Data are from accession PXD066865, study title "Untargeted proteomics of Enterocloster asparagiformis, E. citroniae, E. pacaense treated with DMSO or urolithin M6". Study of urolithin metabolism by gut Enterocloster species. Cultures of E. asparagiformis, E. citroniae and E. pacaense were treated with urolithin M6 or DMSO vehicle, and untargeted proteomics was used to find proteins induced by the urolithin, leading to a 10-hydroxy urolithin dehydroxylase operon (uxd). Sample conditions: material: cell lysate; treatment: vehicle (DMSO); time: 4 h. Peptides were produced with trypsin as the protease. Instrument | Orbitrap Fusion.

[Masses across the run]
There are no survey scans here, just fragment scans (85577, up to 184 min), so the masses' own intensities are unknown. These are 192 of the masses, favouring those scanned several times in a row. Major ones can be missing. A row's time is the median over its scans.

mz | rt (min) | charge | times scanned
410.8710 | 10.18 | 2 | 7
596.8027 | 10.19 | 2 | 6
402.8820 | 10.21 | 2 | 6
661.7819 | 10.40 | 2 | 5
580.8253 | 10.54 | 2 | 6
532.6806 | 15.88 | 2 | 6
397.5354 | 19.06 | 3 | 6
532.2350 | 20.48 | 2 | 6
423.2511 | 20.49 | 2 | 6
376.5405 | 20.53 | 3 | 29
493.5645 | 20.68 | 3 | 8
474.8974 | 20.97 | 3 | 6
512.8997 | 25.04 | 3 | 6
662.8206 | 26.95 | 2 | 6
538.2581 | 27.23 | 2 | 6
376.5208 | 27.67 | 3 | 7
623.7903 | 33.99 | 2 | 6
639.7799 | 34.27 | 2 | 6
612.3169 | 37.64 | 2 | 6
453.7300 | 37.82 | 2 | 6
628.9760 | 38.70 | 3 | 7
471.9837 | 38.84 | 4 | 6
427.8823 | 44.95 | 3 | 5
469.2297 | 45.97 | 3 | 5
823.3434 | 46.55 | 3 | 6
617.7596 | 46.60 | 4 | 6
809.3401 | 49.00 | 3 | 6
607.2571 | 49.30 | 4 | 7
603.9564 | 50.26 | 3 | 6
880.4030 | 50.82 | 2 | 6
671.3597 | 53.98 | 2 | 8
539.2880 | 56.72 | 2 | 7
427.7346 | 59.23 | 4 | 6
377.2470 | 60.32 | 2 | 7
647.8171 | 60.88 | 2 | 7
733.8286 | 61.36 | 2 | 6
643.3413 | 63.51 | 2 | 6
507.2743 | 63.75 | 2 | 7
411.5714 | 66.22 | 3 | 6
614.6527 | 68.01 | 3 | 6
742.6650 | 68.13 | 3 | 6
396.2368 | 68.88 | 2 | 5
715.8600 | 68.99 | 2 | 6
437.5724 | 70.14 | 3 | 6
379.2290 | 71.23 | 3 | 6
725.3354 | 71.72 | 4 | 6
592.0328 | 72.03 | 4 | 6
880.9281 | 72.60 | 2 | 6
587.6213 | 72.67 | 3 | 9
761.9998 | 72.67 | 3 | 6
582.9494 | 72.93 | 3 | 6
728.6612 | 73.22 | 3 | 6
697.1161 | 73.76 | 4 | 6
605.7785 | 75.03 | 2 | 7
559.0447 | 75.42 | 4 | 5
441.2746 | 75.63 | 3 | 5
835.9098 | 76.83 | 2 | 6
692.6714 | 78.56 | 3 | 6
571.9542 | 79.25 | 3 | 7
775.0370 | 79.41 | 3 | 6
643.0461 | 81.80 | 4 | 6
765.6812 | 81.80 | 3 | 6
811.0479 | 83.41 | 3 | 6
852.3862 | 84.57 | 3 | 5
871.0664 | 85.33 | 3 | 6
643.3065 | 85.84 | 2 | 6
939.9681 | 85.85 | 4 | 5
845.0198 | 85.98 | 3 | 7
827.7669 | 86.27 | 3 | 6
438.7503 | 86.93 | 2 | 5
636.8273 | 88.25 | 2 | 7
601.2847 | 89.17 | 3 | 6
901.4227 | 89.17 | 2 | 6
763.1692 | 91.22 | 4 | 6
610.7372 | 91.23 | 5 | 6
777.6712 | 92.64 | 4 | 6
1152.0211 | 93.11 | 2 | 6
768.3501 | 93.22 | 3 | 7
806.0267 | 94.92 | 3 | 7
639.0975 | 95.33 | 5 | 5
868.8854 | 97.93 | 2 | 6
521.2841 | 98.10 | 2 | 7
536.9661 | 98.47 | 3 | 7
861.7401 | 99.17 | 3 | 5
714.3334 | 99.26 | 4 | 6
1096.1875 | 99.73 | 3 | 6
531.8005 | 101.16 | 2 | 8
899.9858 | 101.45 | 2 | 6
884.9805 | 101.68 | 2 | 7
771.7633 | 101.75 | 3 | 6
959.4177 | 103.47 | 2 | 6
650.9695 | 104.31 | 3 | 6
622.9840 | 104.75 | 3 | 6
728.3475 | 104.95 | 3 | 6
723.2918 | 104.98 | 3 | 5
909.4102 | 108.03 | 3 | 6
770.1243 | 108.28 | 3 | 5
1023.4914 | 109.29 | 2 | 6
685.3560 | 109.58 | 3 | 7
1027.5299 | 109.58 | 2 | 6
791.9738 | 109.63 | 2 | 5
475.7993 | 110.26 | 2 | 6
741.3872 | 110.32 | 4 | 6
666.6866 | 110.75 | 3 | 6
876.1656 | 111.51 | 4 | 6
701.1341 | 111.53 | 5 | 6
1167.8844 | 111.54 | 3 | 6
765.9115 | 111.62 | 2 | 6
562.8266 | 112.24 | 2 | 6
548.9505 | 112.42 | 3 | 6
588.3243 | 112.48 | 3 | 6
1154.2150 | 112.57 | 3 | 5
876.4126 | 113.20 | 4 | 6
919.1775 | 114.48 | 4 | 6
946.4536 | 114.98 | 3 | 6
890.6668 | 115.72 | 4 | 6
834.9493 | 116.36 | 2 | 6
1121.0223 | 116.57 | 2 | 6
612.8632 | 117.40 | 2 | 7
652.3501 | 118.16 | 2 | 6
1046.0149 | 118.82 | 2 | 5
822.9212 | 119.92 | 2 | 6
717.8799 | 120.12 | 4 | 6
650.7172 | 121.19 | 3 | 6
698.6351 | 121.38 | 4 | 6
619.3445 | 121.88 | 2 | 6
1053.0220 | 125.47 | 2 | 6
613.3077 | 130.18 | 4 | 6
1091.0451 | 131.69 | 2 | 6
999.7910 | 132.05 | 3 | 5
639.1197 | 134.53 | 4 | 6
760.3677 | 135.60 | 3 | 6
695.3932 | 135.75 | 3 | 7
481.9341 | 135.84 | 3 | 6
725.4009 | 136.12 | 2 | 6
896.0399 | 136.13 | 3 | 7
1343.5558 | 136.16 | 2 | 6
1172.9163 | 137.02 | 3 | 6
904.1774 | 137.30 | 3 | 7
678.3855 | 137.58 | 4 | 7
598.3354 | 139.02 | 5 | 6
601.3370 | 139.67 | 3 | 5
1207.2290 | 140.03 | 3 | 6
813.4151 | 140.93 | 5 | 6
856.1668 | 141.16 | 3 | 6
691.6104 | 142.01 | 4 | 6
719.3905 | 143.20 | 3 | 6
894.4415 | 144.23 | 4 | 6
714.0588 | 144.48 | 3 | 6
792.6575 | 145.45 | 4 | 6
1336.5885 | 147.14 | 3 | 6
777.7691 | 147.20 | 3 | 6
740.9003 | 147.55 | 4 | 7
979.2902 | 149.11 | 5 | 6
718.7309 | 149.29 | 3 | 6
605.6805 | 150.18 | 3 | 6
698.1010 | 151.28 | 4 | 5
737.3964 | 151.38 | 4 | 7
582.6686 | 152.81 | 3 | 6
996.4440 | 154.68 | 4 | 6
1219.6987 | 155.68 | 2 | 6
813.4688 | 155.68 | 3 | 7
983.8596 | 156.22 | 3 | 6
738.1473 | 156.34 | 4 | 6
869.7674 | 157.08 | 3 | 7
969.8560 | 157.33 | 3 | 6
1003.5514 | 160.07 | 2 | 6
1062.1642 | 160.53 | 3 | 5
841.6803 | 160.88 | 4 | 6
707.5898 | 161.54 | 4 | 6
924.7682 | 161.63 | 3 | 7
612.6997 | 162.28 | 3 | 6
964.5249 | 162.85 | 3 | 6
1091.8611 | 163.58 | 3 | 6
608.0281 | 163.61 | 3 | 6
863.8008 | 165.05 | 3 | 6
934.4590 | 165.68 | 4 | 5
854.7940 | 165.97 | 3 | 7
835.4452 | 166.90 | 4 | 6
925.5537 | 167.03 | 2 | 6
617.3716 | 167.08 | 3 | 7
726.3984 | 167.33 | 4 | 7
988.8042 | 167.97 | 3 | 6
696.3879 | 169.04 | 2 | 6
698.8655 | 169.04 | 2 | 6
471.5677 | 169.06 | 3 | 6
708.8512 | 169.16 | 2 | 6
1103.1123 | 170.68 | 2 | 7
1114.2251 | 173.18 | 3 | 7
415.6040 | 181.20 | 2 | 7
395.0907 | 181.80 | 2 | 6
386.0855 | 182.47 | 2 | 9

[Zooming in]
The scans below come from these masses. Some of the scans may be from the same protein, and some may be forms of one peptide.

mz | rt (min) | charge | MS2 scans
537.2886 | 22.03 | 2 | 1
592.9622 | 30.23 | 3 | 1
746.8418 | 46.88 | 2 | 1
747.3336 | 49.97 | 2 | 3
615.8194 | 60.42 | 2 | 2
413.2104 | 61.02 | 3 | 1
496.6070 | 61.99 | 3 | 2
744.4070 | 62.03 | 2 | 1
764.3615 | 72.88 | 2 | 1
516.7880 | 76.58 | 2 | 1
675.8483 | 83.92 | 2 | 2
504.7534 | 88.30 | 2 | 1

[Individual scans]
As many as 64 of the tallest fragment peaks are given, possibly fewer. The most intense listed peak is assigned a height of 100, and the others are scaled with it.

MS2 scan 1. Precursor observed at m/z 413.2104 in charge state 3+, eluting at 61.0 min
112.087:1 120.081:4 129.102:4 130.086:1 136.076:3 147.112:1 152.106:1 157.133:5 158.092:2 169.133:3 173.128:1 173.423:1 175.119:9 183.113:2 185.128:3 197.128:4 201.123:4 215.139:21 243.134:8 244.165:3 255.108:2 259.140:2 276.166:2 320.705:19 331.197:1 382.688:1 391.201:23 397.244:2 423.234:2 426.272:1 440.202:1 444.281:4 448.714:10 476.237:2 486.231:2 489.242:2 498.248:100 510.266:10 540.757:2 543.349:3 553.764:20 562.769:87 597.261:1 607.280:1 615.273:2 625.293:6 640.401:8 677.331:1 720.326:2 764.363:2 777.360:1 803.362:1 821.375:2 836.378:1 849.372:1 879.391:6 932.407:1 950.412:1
Interpretation: LEVDRDSFTR (very strong)
From: ATP-dependent sacrificial sulfur transferase LarE (larE, A0ABV1D7V4, Enterocloster hominis)
Fragment annotation:
y1: 175.119
y2: 276.166
y3: 423.234
y4: 510.266
y5: 625.293
y6²⁺: 391.201
y7²⁺: 448.714
y8²⁺: 498.248
y9²⁺: 562.769
b2: 243.134
y1-NH3: 158.092
y2-NH3: 259.140
y5-H2O: 607.280
y6-NH3: 764.363
y6-NH3²⁺: 382.688
y7-NH3: 879.391
y7-NH3²⁺: 440.202
y8-H2O²⁺: 489.242
y9-H2O²⁺: 553.764
a2: 215.139
internal-VDRD: 486.231
immonium R-NH3: 112.087
immonium F: 120.081

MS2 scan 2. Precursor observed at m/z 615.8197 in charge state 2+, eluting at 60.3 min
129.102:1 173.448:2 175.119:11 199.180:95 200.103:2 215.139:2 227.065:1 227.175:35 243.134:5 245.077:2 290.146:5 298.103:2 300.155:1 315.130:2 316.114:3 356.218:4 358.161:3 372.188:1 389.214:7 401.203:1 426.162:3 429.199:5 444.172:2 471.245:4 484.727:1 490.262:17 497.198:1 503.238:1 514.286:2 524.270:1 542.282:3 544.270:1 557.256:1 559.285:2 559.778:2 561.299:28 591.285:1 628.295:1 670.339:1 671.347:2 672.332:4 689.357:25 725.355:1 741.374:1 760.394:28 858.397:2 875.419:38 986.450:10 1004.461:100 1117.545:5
Interpretation: LIEDAQATVDR (very strong)
From: DNA-directed RNA polymerase subunit beta' (rpoC, C0D8B5, [Clostridium] asparagiforme)
Fragment annotation:
y1: 175.119
y2: 290.146
y3: 389.214
y4: 490.262
y5: 561.299
y6: 689.357
y7: 760.394
y8: 875.419
y9: 1004.461
y10: 1117.545
b2: 227.175
b3: 356.218
b4: 471.245
b5: 542.282
b6: 670.339
b7: 741.374
y3-NH3: 372.188
y5-NH3: 544.270
y6-H2O: 671.347
y6-NH3: 672.332
y8-NH3: 858.397
y9-H2O: 986.450
b5-H2O: 524.270
a2: 199.180
a5: 514.286
internal-AQ: 200.103
internal-IE-CO: 215.139
internal-ED-H2O: 227.065
internal-IE: 243.134
internal-ED: 245.077
internal-EDA-H2O: 298.103
internal-DAQ: 315.130
internal-EDA: 316.114
internal-IED: 358.161
internal-IEDA: 429.199
internal-EDAQ: 444.172

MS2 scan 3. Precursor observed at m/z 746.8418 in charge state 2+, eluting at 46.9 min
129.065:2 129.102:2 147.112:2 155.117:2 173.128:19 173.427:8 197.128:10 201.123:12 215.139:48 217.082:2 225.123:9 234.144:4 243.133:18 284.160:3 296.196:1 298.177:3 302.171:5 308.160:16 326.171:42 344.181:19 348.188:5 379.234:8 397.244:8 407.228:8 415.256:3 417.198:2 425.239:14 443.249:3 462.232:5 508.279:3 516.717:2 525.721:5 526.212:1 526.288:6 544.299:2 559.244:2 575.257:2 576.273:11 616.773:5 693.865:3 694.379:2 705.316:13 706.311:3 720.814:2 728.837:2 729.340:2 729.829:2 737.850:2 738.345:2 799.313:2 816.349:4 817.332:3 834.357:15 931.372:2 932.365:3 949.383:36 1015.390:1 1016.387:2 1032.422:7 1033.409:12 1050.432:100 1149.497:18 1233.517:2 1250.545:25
Interpretation: EITVTDEENNNSK (very strong)
From: DNA-directed RNA polymerase subunit beta' (rpoC, C0D8B5, [Clostridium] asparagiforme)
Fragment annotation:
y1: 147.112
y2: 234.144
y3: 348.188
y4: 462.232
y5: 576.273
y6: 705.316
y7: 834.357
y8: 949.383
y9: 1050.432
y9²⁺: 525.721
y10: 1149.497
y10²⁺: 575.257
y11: 1250.545
b2: 243.133
b3: 344.181
b4: 443.249
b5: 544.299
y1-H2O: 129.102
y5-NH3: 559.244
y7-H2O: 816.349
y7-NH3: 817.332
y8-H2O: 931.372
y8-NH3: 932.365
y9-H2O: 1032.422
y9-NH3: 1033.409
y9-H2O²⁺: 516.717
y11-NH3: 1233.517
y11-H2O²⁺: 616.773
b2-H2O: 225.123
b3-H2O: 326.171
b4-H2O: 425.239
b5-H2O: 526.288
a2: 215.139
a4: 415.256
internal-TV-CO: 173.128
internal-TV: 201.123
internal-TD: 217.082
internal-TVT-H2O: 284.160
internal-TVT: 302.171
internal-TVTD: 417.198

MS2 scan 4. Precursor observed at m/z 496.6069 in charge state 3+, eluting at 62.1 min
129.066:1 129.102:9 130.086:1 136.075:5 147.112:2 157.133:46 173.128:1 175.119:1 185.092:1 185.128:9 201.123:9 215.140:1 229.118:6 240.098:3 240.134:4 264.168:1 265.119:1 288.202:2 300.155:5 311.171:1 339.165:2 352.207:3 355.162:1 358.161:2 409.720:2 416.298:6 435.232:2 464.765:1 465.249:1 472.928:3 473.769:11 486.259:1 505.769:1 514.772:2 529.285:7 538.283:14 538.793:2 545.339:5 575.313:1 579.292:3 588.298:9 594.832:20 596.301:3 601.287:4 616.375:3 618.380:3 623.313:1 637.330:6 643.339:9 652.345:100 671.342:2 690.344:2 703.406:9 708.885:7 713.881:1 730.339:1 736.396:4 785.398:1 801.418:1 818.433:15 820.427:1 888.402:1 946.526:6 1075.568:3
Interpretation: AIDLEKDSAELRK (very strong)
From: DNA-directed RNA polymerase subunit beta' (rpoC, C0D8B5, [Clostridium] asparagiforme)
Fragment annotation:
y1: 147.112
y3: 416.298
y4: 545.339
y5: 616.375
y6: 703.406
y6²⁺: 352.207
y7: 818.433
y7²⁺: 409.720
y8: 946.526
y8²⁺: 473.769
y9: 1075.568
y9²⁺: 538.283
y10²⁺: 594.832
y11²⁺: 652.345
y11³⁺: 435.232
y12²⁺: 708.885
y12³⁺: 472.928
b2: 185.128
b3: 300.155
b7: 785.398
y1-H2O: 129.102
y1-NH3: 130.086
y4-H2O²⁺: 264.168
y8-H2O²⁺: 464.765
y8-NH3²⁺: 465.249
y9-H2O²⁺: 529.285
y11-H2O²⁺: 643.339
a2: 157.133
internal-ID-CO: 201.123
internal-ID: 229.118
internal-DLE: 358.161

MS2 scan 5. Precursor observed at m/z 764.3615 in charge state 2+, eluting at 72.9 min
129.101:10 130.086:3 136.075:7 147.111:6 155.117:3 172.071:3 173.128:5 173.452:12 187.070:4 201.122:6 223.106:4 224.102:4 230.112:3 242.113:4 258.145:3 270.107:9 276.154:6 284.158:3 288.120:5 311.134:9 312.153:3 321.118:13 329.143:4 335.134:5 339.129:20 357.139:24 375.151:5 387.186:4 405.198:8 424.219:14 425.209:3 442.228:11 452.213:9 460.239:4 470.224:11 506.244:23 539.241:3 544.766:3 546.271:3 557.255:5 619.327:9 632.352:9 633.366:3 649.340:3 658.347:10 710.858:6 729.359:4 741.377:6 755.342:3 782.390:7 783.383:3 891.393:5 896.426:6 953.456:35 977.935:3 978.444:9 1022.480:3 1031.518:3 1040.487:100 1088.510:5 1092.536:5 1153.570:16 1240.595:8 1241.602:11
Interpretation: EGTSISGNYLTEEK (very strong)
From: Aldo/keto reductase (WMQ36_08210, A0ABV1D3I3, Enterocloster hominis)
Fragment annotation:
y1: 147.111
y2: 276.154
y3: 405.198
y4: 506.244
y5: 619.327
y6: 782.390
y7: 896.426
y8: 953.456
y9: 1040.487
y10: 1153.570
y11: 1240.595
b2: 187.070
b3: 288.120
b4: 375.151
b10: 1022.480
y1-H2O: 129.101
y1-NH3: 130.086
y2-H2O: 258.145
y3-H2O: 387.186
b3-H2O: 270.107
b4-H2O: 357.139
b5-H2O: 470.224
b6-H2O: 557.255
b9-H2O: 891.393
internal-GN: 172.071
internal-SI-CO: 173.128
internal-SI: 201.122
internal-GNY: 335.134
immonium Y: 136.075
y11 13C: 1241.602

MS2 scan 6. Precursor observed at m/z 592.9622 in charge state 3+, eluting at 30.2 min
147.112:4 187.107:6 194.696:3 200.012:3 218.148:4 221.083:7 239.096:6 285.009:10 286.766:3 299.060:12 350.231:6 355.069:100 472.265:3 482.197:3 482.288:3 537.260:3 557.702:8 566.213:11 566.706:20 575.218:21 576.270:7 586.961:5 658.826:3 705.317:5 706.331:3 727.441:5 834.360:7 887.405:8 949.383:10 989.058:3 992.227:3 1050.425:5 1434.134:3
Relative to scan 3, the neutral mass is about 284.20 Da heavier. The peaks in common include that scan's y1, y5, y6, y7, y8 and y9. Shifted by that mass: scan 3's b4 to 727.441 (b6 here).
Interpretation: KREITVTDEENNNSK (strong)
From: DNA-directed RNA polymerase subunit beta' (rpoC, C0D8B5, [Clostridium] asparagiforme)
Fragment annotation:
y1: 147.112
y5: 576.270
y6: 705.317
y7: 834.360
y8: 949.383
y9: 1050.425
b6: 727.441
b8²⁺: 472.265
b12-H2O²⁺: 706.331
p-H2O³⁺: 586.961

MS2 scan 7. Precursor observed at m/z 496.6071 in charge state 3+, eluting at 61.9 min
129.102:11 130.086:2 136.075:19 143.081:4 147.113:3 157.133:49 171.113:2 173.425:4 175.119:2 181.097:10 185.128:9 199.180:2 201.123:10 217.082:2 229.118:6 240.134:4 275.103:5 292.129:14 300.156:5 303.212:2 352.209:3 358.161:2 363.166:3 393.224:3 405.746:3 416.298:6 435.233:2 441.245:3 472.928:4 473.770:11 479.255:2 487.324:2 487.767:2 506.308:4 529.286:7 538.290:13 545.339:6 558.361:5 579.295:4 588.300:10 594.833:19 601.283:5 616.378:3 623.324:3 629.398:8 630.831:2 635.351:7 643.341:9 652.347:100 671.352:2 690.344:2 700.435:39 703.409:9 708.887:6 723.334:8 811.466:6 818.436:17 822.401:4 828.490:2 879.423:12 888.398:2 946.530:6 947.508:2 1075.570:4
Same precursor as scan 4 and at about the same time. Recurring here: scan 4's y8²⁺, y9, y9²⁺, y10²⁺, y11²⁺, y11³⁺, y12²⁺ and y12³⁺.
Interpretation: AIDLEKDSAELRK (very strong)
From: DNA-directed RNA polymerase subunit beta' (rpoC, C0D8B5, [Clostridium] asparagiforme)
Fragment annotation:
y1: 147.113
y2: 303.212
y3: 416.298
y4: 545.339
y5: 616.378
y6: 703.409
y6²⁺: 352.209
y7: 818.436
y8: 946.530
y8²⁺: 473.770
y9: 1075.570
y9²⁺: 538.290
y10²⁺: 594.833
y11²⁺: 652.347
y11³⁺: 435.233
y12²⁺: 708.887
y12³⁺: 472.928
b2: 185.128
b3: 300.156
b12²⁺: 671.352
y1-H2O: 129.102
y1-NH3: 130.086
y9-H2O²⁺: 529.286
y11-H2O²⁺: 643.341
a2: 157.133
internal-ID-CO: 201.123
internal-ID: 229.118
internal-DLE: 358.161

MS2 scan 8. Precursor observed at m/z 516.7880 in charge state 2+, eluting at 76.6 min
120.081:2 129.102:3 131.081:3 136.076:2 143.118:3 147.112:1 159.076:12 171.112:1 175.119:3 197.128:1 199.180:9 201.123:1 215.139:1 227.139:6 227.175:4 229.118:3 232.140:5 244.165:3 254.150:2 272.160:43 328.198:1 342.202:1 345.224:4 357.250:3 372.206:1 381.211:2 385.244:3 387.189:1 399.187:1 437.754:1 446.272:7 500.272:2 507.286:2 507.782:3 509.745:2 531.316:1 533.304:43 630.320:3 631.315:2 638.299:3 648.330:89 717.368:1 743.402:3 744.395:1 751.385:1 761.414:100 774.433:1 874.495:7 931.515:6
Interpretation: TGIIDSTIGR (very strong)
From: DNA-directed RNA polymerase subunit beta' (rpoC, C0D8B5, [Clostridium] asparagiforme)
Fragment annotation:
y1: 175.119
y2: 232.140
y3: 345.224
y4: 446.272
y5: 533.304
y6: 648.330
y7: 761.414
y7²⁺: 381.211
y8: 874.495
y8²⁺: 437.754
y9: 931.515
b2: 159.076
b3: 272.160
b4: 385.244
b5: 500.272
y3-NH3: 328.198
y6-H2O: 630.320
y7-H2O: 743.402
y7-NH3: 744.395
y7-H2O²⁺: 372.206
b3-H2O: 254.150
a2: 131.081
a3: 244.165
a4: 357.250
p-H2O²⁺: 507.782
internal-GI-CO: 143.118
internal-GI: 171.112
internal-TI-H2O: 197.128
internal-II-CO: 199.180
internal-ID-CO: 201.123
internal-TI: 215.139
internal-II: 227.175
internal-ID: 229.118
internal-IID: 342.202

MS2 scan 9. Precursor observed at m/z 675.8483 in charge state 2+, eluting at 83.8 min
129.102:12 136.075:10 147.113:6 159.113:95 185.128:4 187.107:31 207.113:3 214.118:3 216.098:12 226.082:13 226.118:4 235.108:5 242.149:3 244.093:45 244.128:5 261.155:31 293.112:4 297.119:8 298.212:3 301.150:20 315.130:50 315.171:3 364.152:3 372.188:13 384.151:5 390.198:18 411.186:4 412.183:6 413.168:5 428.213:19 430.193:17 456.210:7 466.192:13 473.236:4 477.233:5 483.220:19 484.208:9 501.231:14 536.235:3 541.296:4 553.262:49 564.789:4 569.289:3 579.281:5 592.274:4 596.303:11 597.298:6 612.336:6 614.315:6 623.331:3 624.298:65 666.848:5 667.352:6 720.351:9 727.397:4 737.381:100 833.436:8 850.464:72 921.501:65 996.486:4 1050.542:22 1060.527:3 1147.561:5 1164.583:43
Interpretation: SVNEAILAYENK (very strong)
From: DNA-directed RNA polymerase subunit beta' (rpoC, C0D8B5, [Clostridium] asparagiforme)
Fragment annotation:
y1: 147.113
y2: 261.155
y3: 390.198
y4: 553.262
y5: 624.298
y6: 737.381
y7: 850.464
y8: 921.501
y9: 1050.542
y10: 1164.583
b2: 187.107
b3: 301.150
b4: 430.193
b5: 501.231
b6: 614.315
b7: 727.397
y1-H2O: 129.102
y2-NH3: 244.128
y3-H2O: 372.188
y4-NH3: 536.235
y6-NH3: 720.351
y7-NH3: 833.436
y10-NH3: 1147.561
y11-H2O²⁺: 623.331
b4-H2O: 412.183
b4-NH3: 413.168
b5-H2O: 483.220
b5-NH3: 484.208
b6-H2O: 596.303
a2: 159.113
a5: 473.236
p-H2O²⁺: 666.848
internal-AI: 185.128
internal-AY-CO: 207.113
internal-VN: 214.118
internal-NE-CO: 216.098
internal-NE-H2O: 226.082
internal-AY: 235.108
internal-NE: 244.093
internal-YE: 293.112
internal-NEA-H2O: 297.119
internal-AIL: 298.212
internal-NEA: 315.130
internal-AYE: 364.152
internal-NEAI: 428.213
internal-LAYE: 477.233
immonium Y: 136.075
p-H2O²⁺ 13C: 667.352

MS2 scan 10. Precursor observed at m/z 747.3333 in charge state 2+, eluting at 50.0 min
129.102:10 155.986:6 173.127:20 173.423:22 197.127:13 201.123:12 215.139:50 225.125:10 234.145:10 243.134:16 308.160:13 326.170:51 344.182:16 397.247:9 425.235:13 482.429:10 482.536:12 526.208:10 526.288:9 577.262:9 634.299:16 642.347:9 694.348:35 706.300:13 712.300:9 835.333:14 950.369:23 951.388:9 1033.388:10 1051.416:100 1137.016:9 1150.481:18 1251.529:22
Interpretation: EITVTDEENNN[Deamidated]SK (very weak) or EITVTDEENN[Deamidated]NSK (very weak) or EITVTDEEN[Deamidated]NNSK (very weak)
From: DNA-directed RNA polymerase subunit beta' (rpoC, C0D8B5, [Clostridium] asparagiforme)
Fragment annotation under the best match:
y2: 234.145
y5: 577.262
y6: 706.300
y7: 835.333
y8: 950.369
y9: 1051.416
y9²⁺: 526.208
y10: 1150.481
y11: 1251.529
b2: 243.134
b3: 344.182
y1-H2O: 129.102
b2-H2O: 225.125
b3-H2O: 326.170
b4-H2O: 425.235
b5-H2O: 526.288
a2: 215.139
internal-TV-CO: 173.127
internal-TV: 201.123

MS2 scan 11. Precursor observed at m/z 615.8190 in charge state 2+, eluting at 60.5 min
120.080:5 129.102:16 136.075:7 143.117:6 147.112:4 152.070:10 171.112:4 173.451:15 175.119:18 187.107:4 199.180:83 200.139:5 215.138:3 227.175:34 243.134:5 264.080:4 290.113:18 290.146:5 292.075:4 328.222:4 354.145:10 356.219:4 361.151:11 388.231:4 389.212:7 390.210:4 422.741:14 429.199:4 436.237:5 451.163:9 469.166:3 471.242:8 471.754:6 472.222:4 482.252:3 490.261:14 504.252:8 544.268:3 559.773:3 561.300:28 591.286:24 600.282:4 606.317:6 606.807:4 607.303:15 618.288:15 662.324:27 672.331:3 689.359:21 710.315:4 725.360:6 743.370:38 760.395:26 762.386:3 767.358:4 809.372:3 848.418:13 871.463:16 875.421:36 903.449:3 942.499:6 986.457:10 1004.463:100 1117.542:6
Same precursor as scan 2 and at about the same time. The peaks in common include that scan's y3, y4, y5, y6, y7, y8, y9 and y10.
Interpretation: LIEDAQATVDR (very strong)
From: DNA-directed RNA polymerase subunit beta' (rpoC, C0D8B5, [Clostridium] asparagiforme)
Fragment annotation:
y1: 175.119
y2: 290.146
y3: 389.212
y4: 490.261
y5: 561.300
y6: 689.359
y7: 760.395
y8: 875.421
y9: 1004.463
y10: 1117.542
b2: 227.175
b3: 356.219
b4: 471.242
y5-NH3: 544.268
y6-NH3: 672.331
y7-NH3: 743.370
y9-H2O: 986.457
a2: 199.180
a3: 328.222
p-H2O²⁺: 606.807
p-NH3²⁺: 607.303
internal-IE-CO: 215.138
internal-IE: 243.134
internal-IEDA: 429.199

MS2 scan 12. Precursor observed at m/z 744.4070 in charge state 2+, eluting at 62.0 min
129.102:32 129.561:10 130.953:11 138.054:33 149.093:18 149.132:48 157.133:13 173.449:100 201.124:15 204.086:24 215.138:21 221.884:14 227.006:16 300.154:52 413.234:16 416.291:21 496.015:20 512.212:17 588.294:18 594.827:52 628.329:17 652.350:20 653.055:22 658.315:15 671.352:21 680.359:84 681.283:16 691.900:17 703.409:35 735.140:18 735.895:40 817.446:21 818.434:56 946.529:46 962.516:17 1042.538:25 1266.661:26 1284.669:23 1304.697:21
Same neutral mass as scan 7, in a different charge state and at about the same time. Shared peaks include that scan's b3, b12²⁺, y3, y6, y7, y8, y10²⁺ and y11²⁺.
Interpretation: AIDLEKDSAELRK (very strong)
From: DNA-directed RNA polymerase subunit beta' (rpoC, C0D8B5, [Clostridium] asparagiforme)
Fragment annotation:
y3: 416.291
y6: 703.409
y7: 818.434
y8: 946.529
y10²⁺: 594.827
y11²⁺: 652.350
b3: 300.154
b4: 413.234
b12²⁺: 671.352
y1-H2O: 129.102
a2: 157.133
p-NH3²⁺: 735.895

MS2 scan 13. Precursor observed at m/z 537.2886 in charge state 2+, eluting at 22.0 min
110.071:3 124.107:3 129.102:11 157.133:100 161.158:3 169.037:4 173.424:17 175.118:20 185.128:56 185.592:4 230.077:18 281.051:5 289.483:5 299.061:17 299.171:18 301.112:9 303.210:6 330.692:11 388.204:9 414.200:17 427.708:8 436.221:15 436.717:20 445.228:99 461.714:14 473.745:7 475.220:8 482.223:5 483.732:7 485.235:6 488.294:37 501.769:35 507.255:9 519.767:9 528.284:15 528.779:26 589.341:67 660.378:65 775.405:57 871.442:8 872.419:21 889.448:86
Interpretation: ALNDATGQKR (very strong)
From: DNA-directed RNA polymerase subunit beta' (rpoC, C0D8B5, [Clostridium] asparagiforme)
Fragment annotation:
y1: 175.118
y4: 488.294
y5: 589.341
y6: 660.378
y6²⁺: 330.692
y7: 775.405
y7²⁺: 388.204
y8: 889.448
y8²⁺: 445.228
y9²⁺: 501.769
b2: 185.128
b3: 299.171
b4: 414.200
b5: 485.235
y8-H2O: 871.442
y8-NH3: 872.419
y8-H2O²⁺: 436.221
y8-NH3²⁺: 436.717
a2: 157.133
p-H2O²⁺: 528.284
p-NH3²⁺: 528.779
internal-ND: 230.077
internal-NDA: 301.112

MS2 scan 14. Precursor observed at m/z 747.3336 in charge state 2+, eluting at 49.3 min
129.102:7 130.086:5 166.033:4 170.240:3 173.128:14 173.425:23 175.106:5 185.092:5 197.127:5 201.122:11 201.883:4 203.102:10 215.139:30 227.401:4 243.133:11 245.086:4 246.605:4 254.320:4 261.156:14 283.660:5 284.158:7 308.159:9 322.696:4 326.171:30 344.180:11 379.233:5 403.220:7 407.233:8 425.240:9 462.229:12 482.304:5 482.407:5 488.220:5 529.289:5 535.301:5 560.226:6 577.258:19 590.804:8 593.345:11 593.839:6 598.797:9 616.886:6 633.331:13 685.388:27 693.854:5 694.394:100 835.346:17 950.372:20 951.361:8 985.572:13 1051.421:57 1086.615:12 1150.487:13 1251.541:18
Relative to scan 3, the neutral mass is about 0.98 Da heavier. Recurring here: that scan's b2, b3 and y4. Shifted by that mass: scan 3's y5 to 577.258, y7 to 835.346, y8 to 950.372, y9 to 1051.421, y10 to 1150.487.
Interpretation: EITVTDEEN[Deamidated]NNSK (strong) or EITVTDEENN[Deamidated]NSK (very weak) or EITVTDEENNN[Deamidated]SK (very weak)
From: DNA-directed RNA polymerase subunit beta' (rpoC, C0D8B5, [Clostridium] asparagiforme)
Fragment annotation under the best match:
y4: 462.229
y5: 577.258
y7: 835.346
y8: 950.372
y9: 1051.421
y10: 1150.487
y11: 1251.541
b2: 243.133
b3: 344.180
y1-H2O: 129.102
y1-NH3: 130.086
y5-NH3: 560.226
b3-H2O: 326.171
b4-H2O: 425.240
a2: 215.139

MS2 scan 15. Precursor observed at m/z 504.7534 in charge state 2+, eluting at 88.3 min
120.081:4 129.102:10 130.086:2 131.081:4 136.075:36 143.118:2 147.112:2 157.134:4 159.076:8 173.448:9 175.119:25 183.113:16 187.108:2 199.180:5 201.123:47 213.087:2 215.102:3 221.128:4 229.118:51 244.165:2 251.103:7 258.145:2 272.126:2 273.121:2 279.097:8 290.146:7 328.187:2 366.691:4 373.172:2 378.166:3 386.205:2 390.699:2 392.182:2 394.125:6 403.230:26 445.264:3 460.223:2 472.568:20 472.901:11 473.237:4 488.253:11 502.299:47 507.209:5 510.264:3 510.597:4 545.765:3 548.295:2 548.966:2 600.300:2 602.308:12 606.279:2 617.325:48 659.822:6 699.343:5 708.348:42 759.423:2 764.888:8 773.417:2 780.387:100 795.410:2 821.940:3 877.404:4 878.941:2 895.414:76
Interpretation: IDYDVLDR (very strong)
From: ATP-dependent sacrificial sulfur transferase LarE (larE, A0ABV1D7V4, Enterocloster hominis)
Fragment annotation:
y1: 175.119
y2: 290.146
y3: 403.230
y4: 502.299
y5: 617.325
y6: 780.387
y6²⁺: 390.699
y7: 895.414
b2: 229.118
b3: 392.182
b4: 507.209
b5: 606.279
y2-NH3: 273.121
y3-NH3: 386.205
y5-NH3: 600.300
y7-H2O: 877.404
a2: 201.123
internal-DV-CO: 187.108
internal-DV: 215.102
internal-DY-CO: 251.103
internal-DY: 279.097
internal-DVL: 328.187
internal-YDV: 378.166
internal-DYD: 394.125
immonium Y: 136.075

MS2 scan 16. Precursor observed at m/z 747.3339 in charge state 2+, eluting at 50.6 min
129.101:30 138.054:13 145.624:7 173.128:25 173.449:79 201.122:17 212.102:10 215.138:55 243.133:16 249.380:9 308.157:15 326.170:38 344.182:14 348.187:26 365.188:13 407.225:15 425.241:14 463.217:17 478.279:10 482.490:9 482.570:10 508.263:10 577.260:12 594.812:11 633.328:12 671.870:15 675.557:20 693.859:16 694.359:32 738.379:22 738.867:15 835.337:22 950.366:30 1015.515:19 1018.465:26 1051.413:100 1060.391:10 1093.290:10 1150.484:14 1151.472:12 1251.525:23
Same precursor as scan 14. A modification may sit on another residue here, which would move the fragments between the two sites. Shared peaks include that scan's b2, b3, y5, y7, y8, y9, y10 and y11.
Interpretation: EITVTDEENN[Deamidated]NSK (strong)
From: DNA-directed RNA polymerase subunit beta' (rpoC, C0D8B5, [Clostridium] asparagiforme)
Fragment annotation:
y3: 348.187
y4: 463.217
y5: 577.260
y7: 835.337
y8: 950.366
y9: 1051.413
y10: 1150.484
y11: 1251.525
b2: 243.133
b3: 344.182
y1-H2O: 129.101
b3-H2O: 326.170
b4-H2O: 425.241
a2: 215.138
internal-TV-CO: 173.128
internal-TV: 201.122

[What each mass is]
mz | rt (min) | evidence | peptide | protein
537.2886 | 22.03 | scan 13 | ALNDATGQKR | rpoC
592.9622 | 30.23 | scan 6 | KREITVTDEENNNSK | rpoC
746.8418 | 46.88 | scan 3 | EITVTDEENNNSK | rpoC
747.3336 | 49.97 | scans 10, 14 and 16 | EITVTDEENN[Deamidated]NSK | rpoC
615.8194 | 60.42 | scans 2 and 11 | LIEDAQATVDR | rpoC
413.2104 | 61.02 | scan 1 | LEVDRDSFTR | larE
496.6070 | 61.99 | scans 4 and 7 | AIDLEKDSAELRK | rpoC
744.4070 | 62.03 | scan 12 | AIDLEKDSAELRK | rpoC
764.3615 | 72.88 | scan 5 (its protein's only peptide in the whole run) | EGTSISGNYLTEEK | Aldo/keto reductase (A0ABV1D3I3) (rests on one peptide)
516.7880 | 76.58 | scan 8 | TGIIDSTIGR | rpoC
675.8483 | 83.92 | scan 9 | SVNEAILAYENK | rpoC
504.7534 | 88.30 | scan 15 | IDYDVLDR | larE

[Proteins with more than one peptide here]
- Scans 1 and 15: 2 peptides of ATP-dependent sacrificial sulfur transferase LarE (larE, A0ABV1D7V4, Enterocloster hominis). These scans cover residues 188-195 and 222-231 of its 271 residues.
- Scans 2, 3, 4, 6, 7, 8, 9, 10, 11, 12, 13, 14 and 16: 7 peptides of DNA-directed RNA polymerase subunit beta' (rpoC, C0D8B5, [Clostridium] asparagiforme). These scans cover residues 179-201, 516-527, 550-559, 647-657 and 968-982 of its 1232 residues.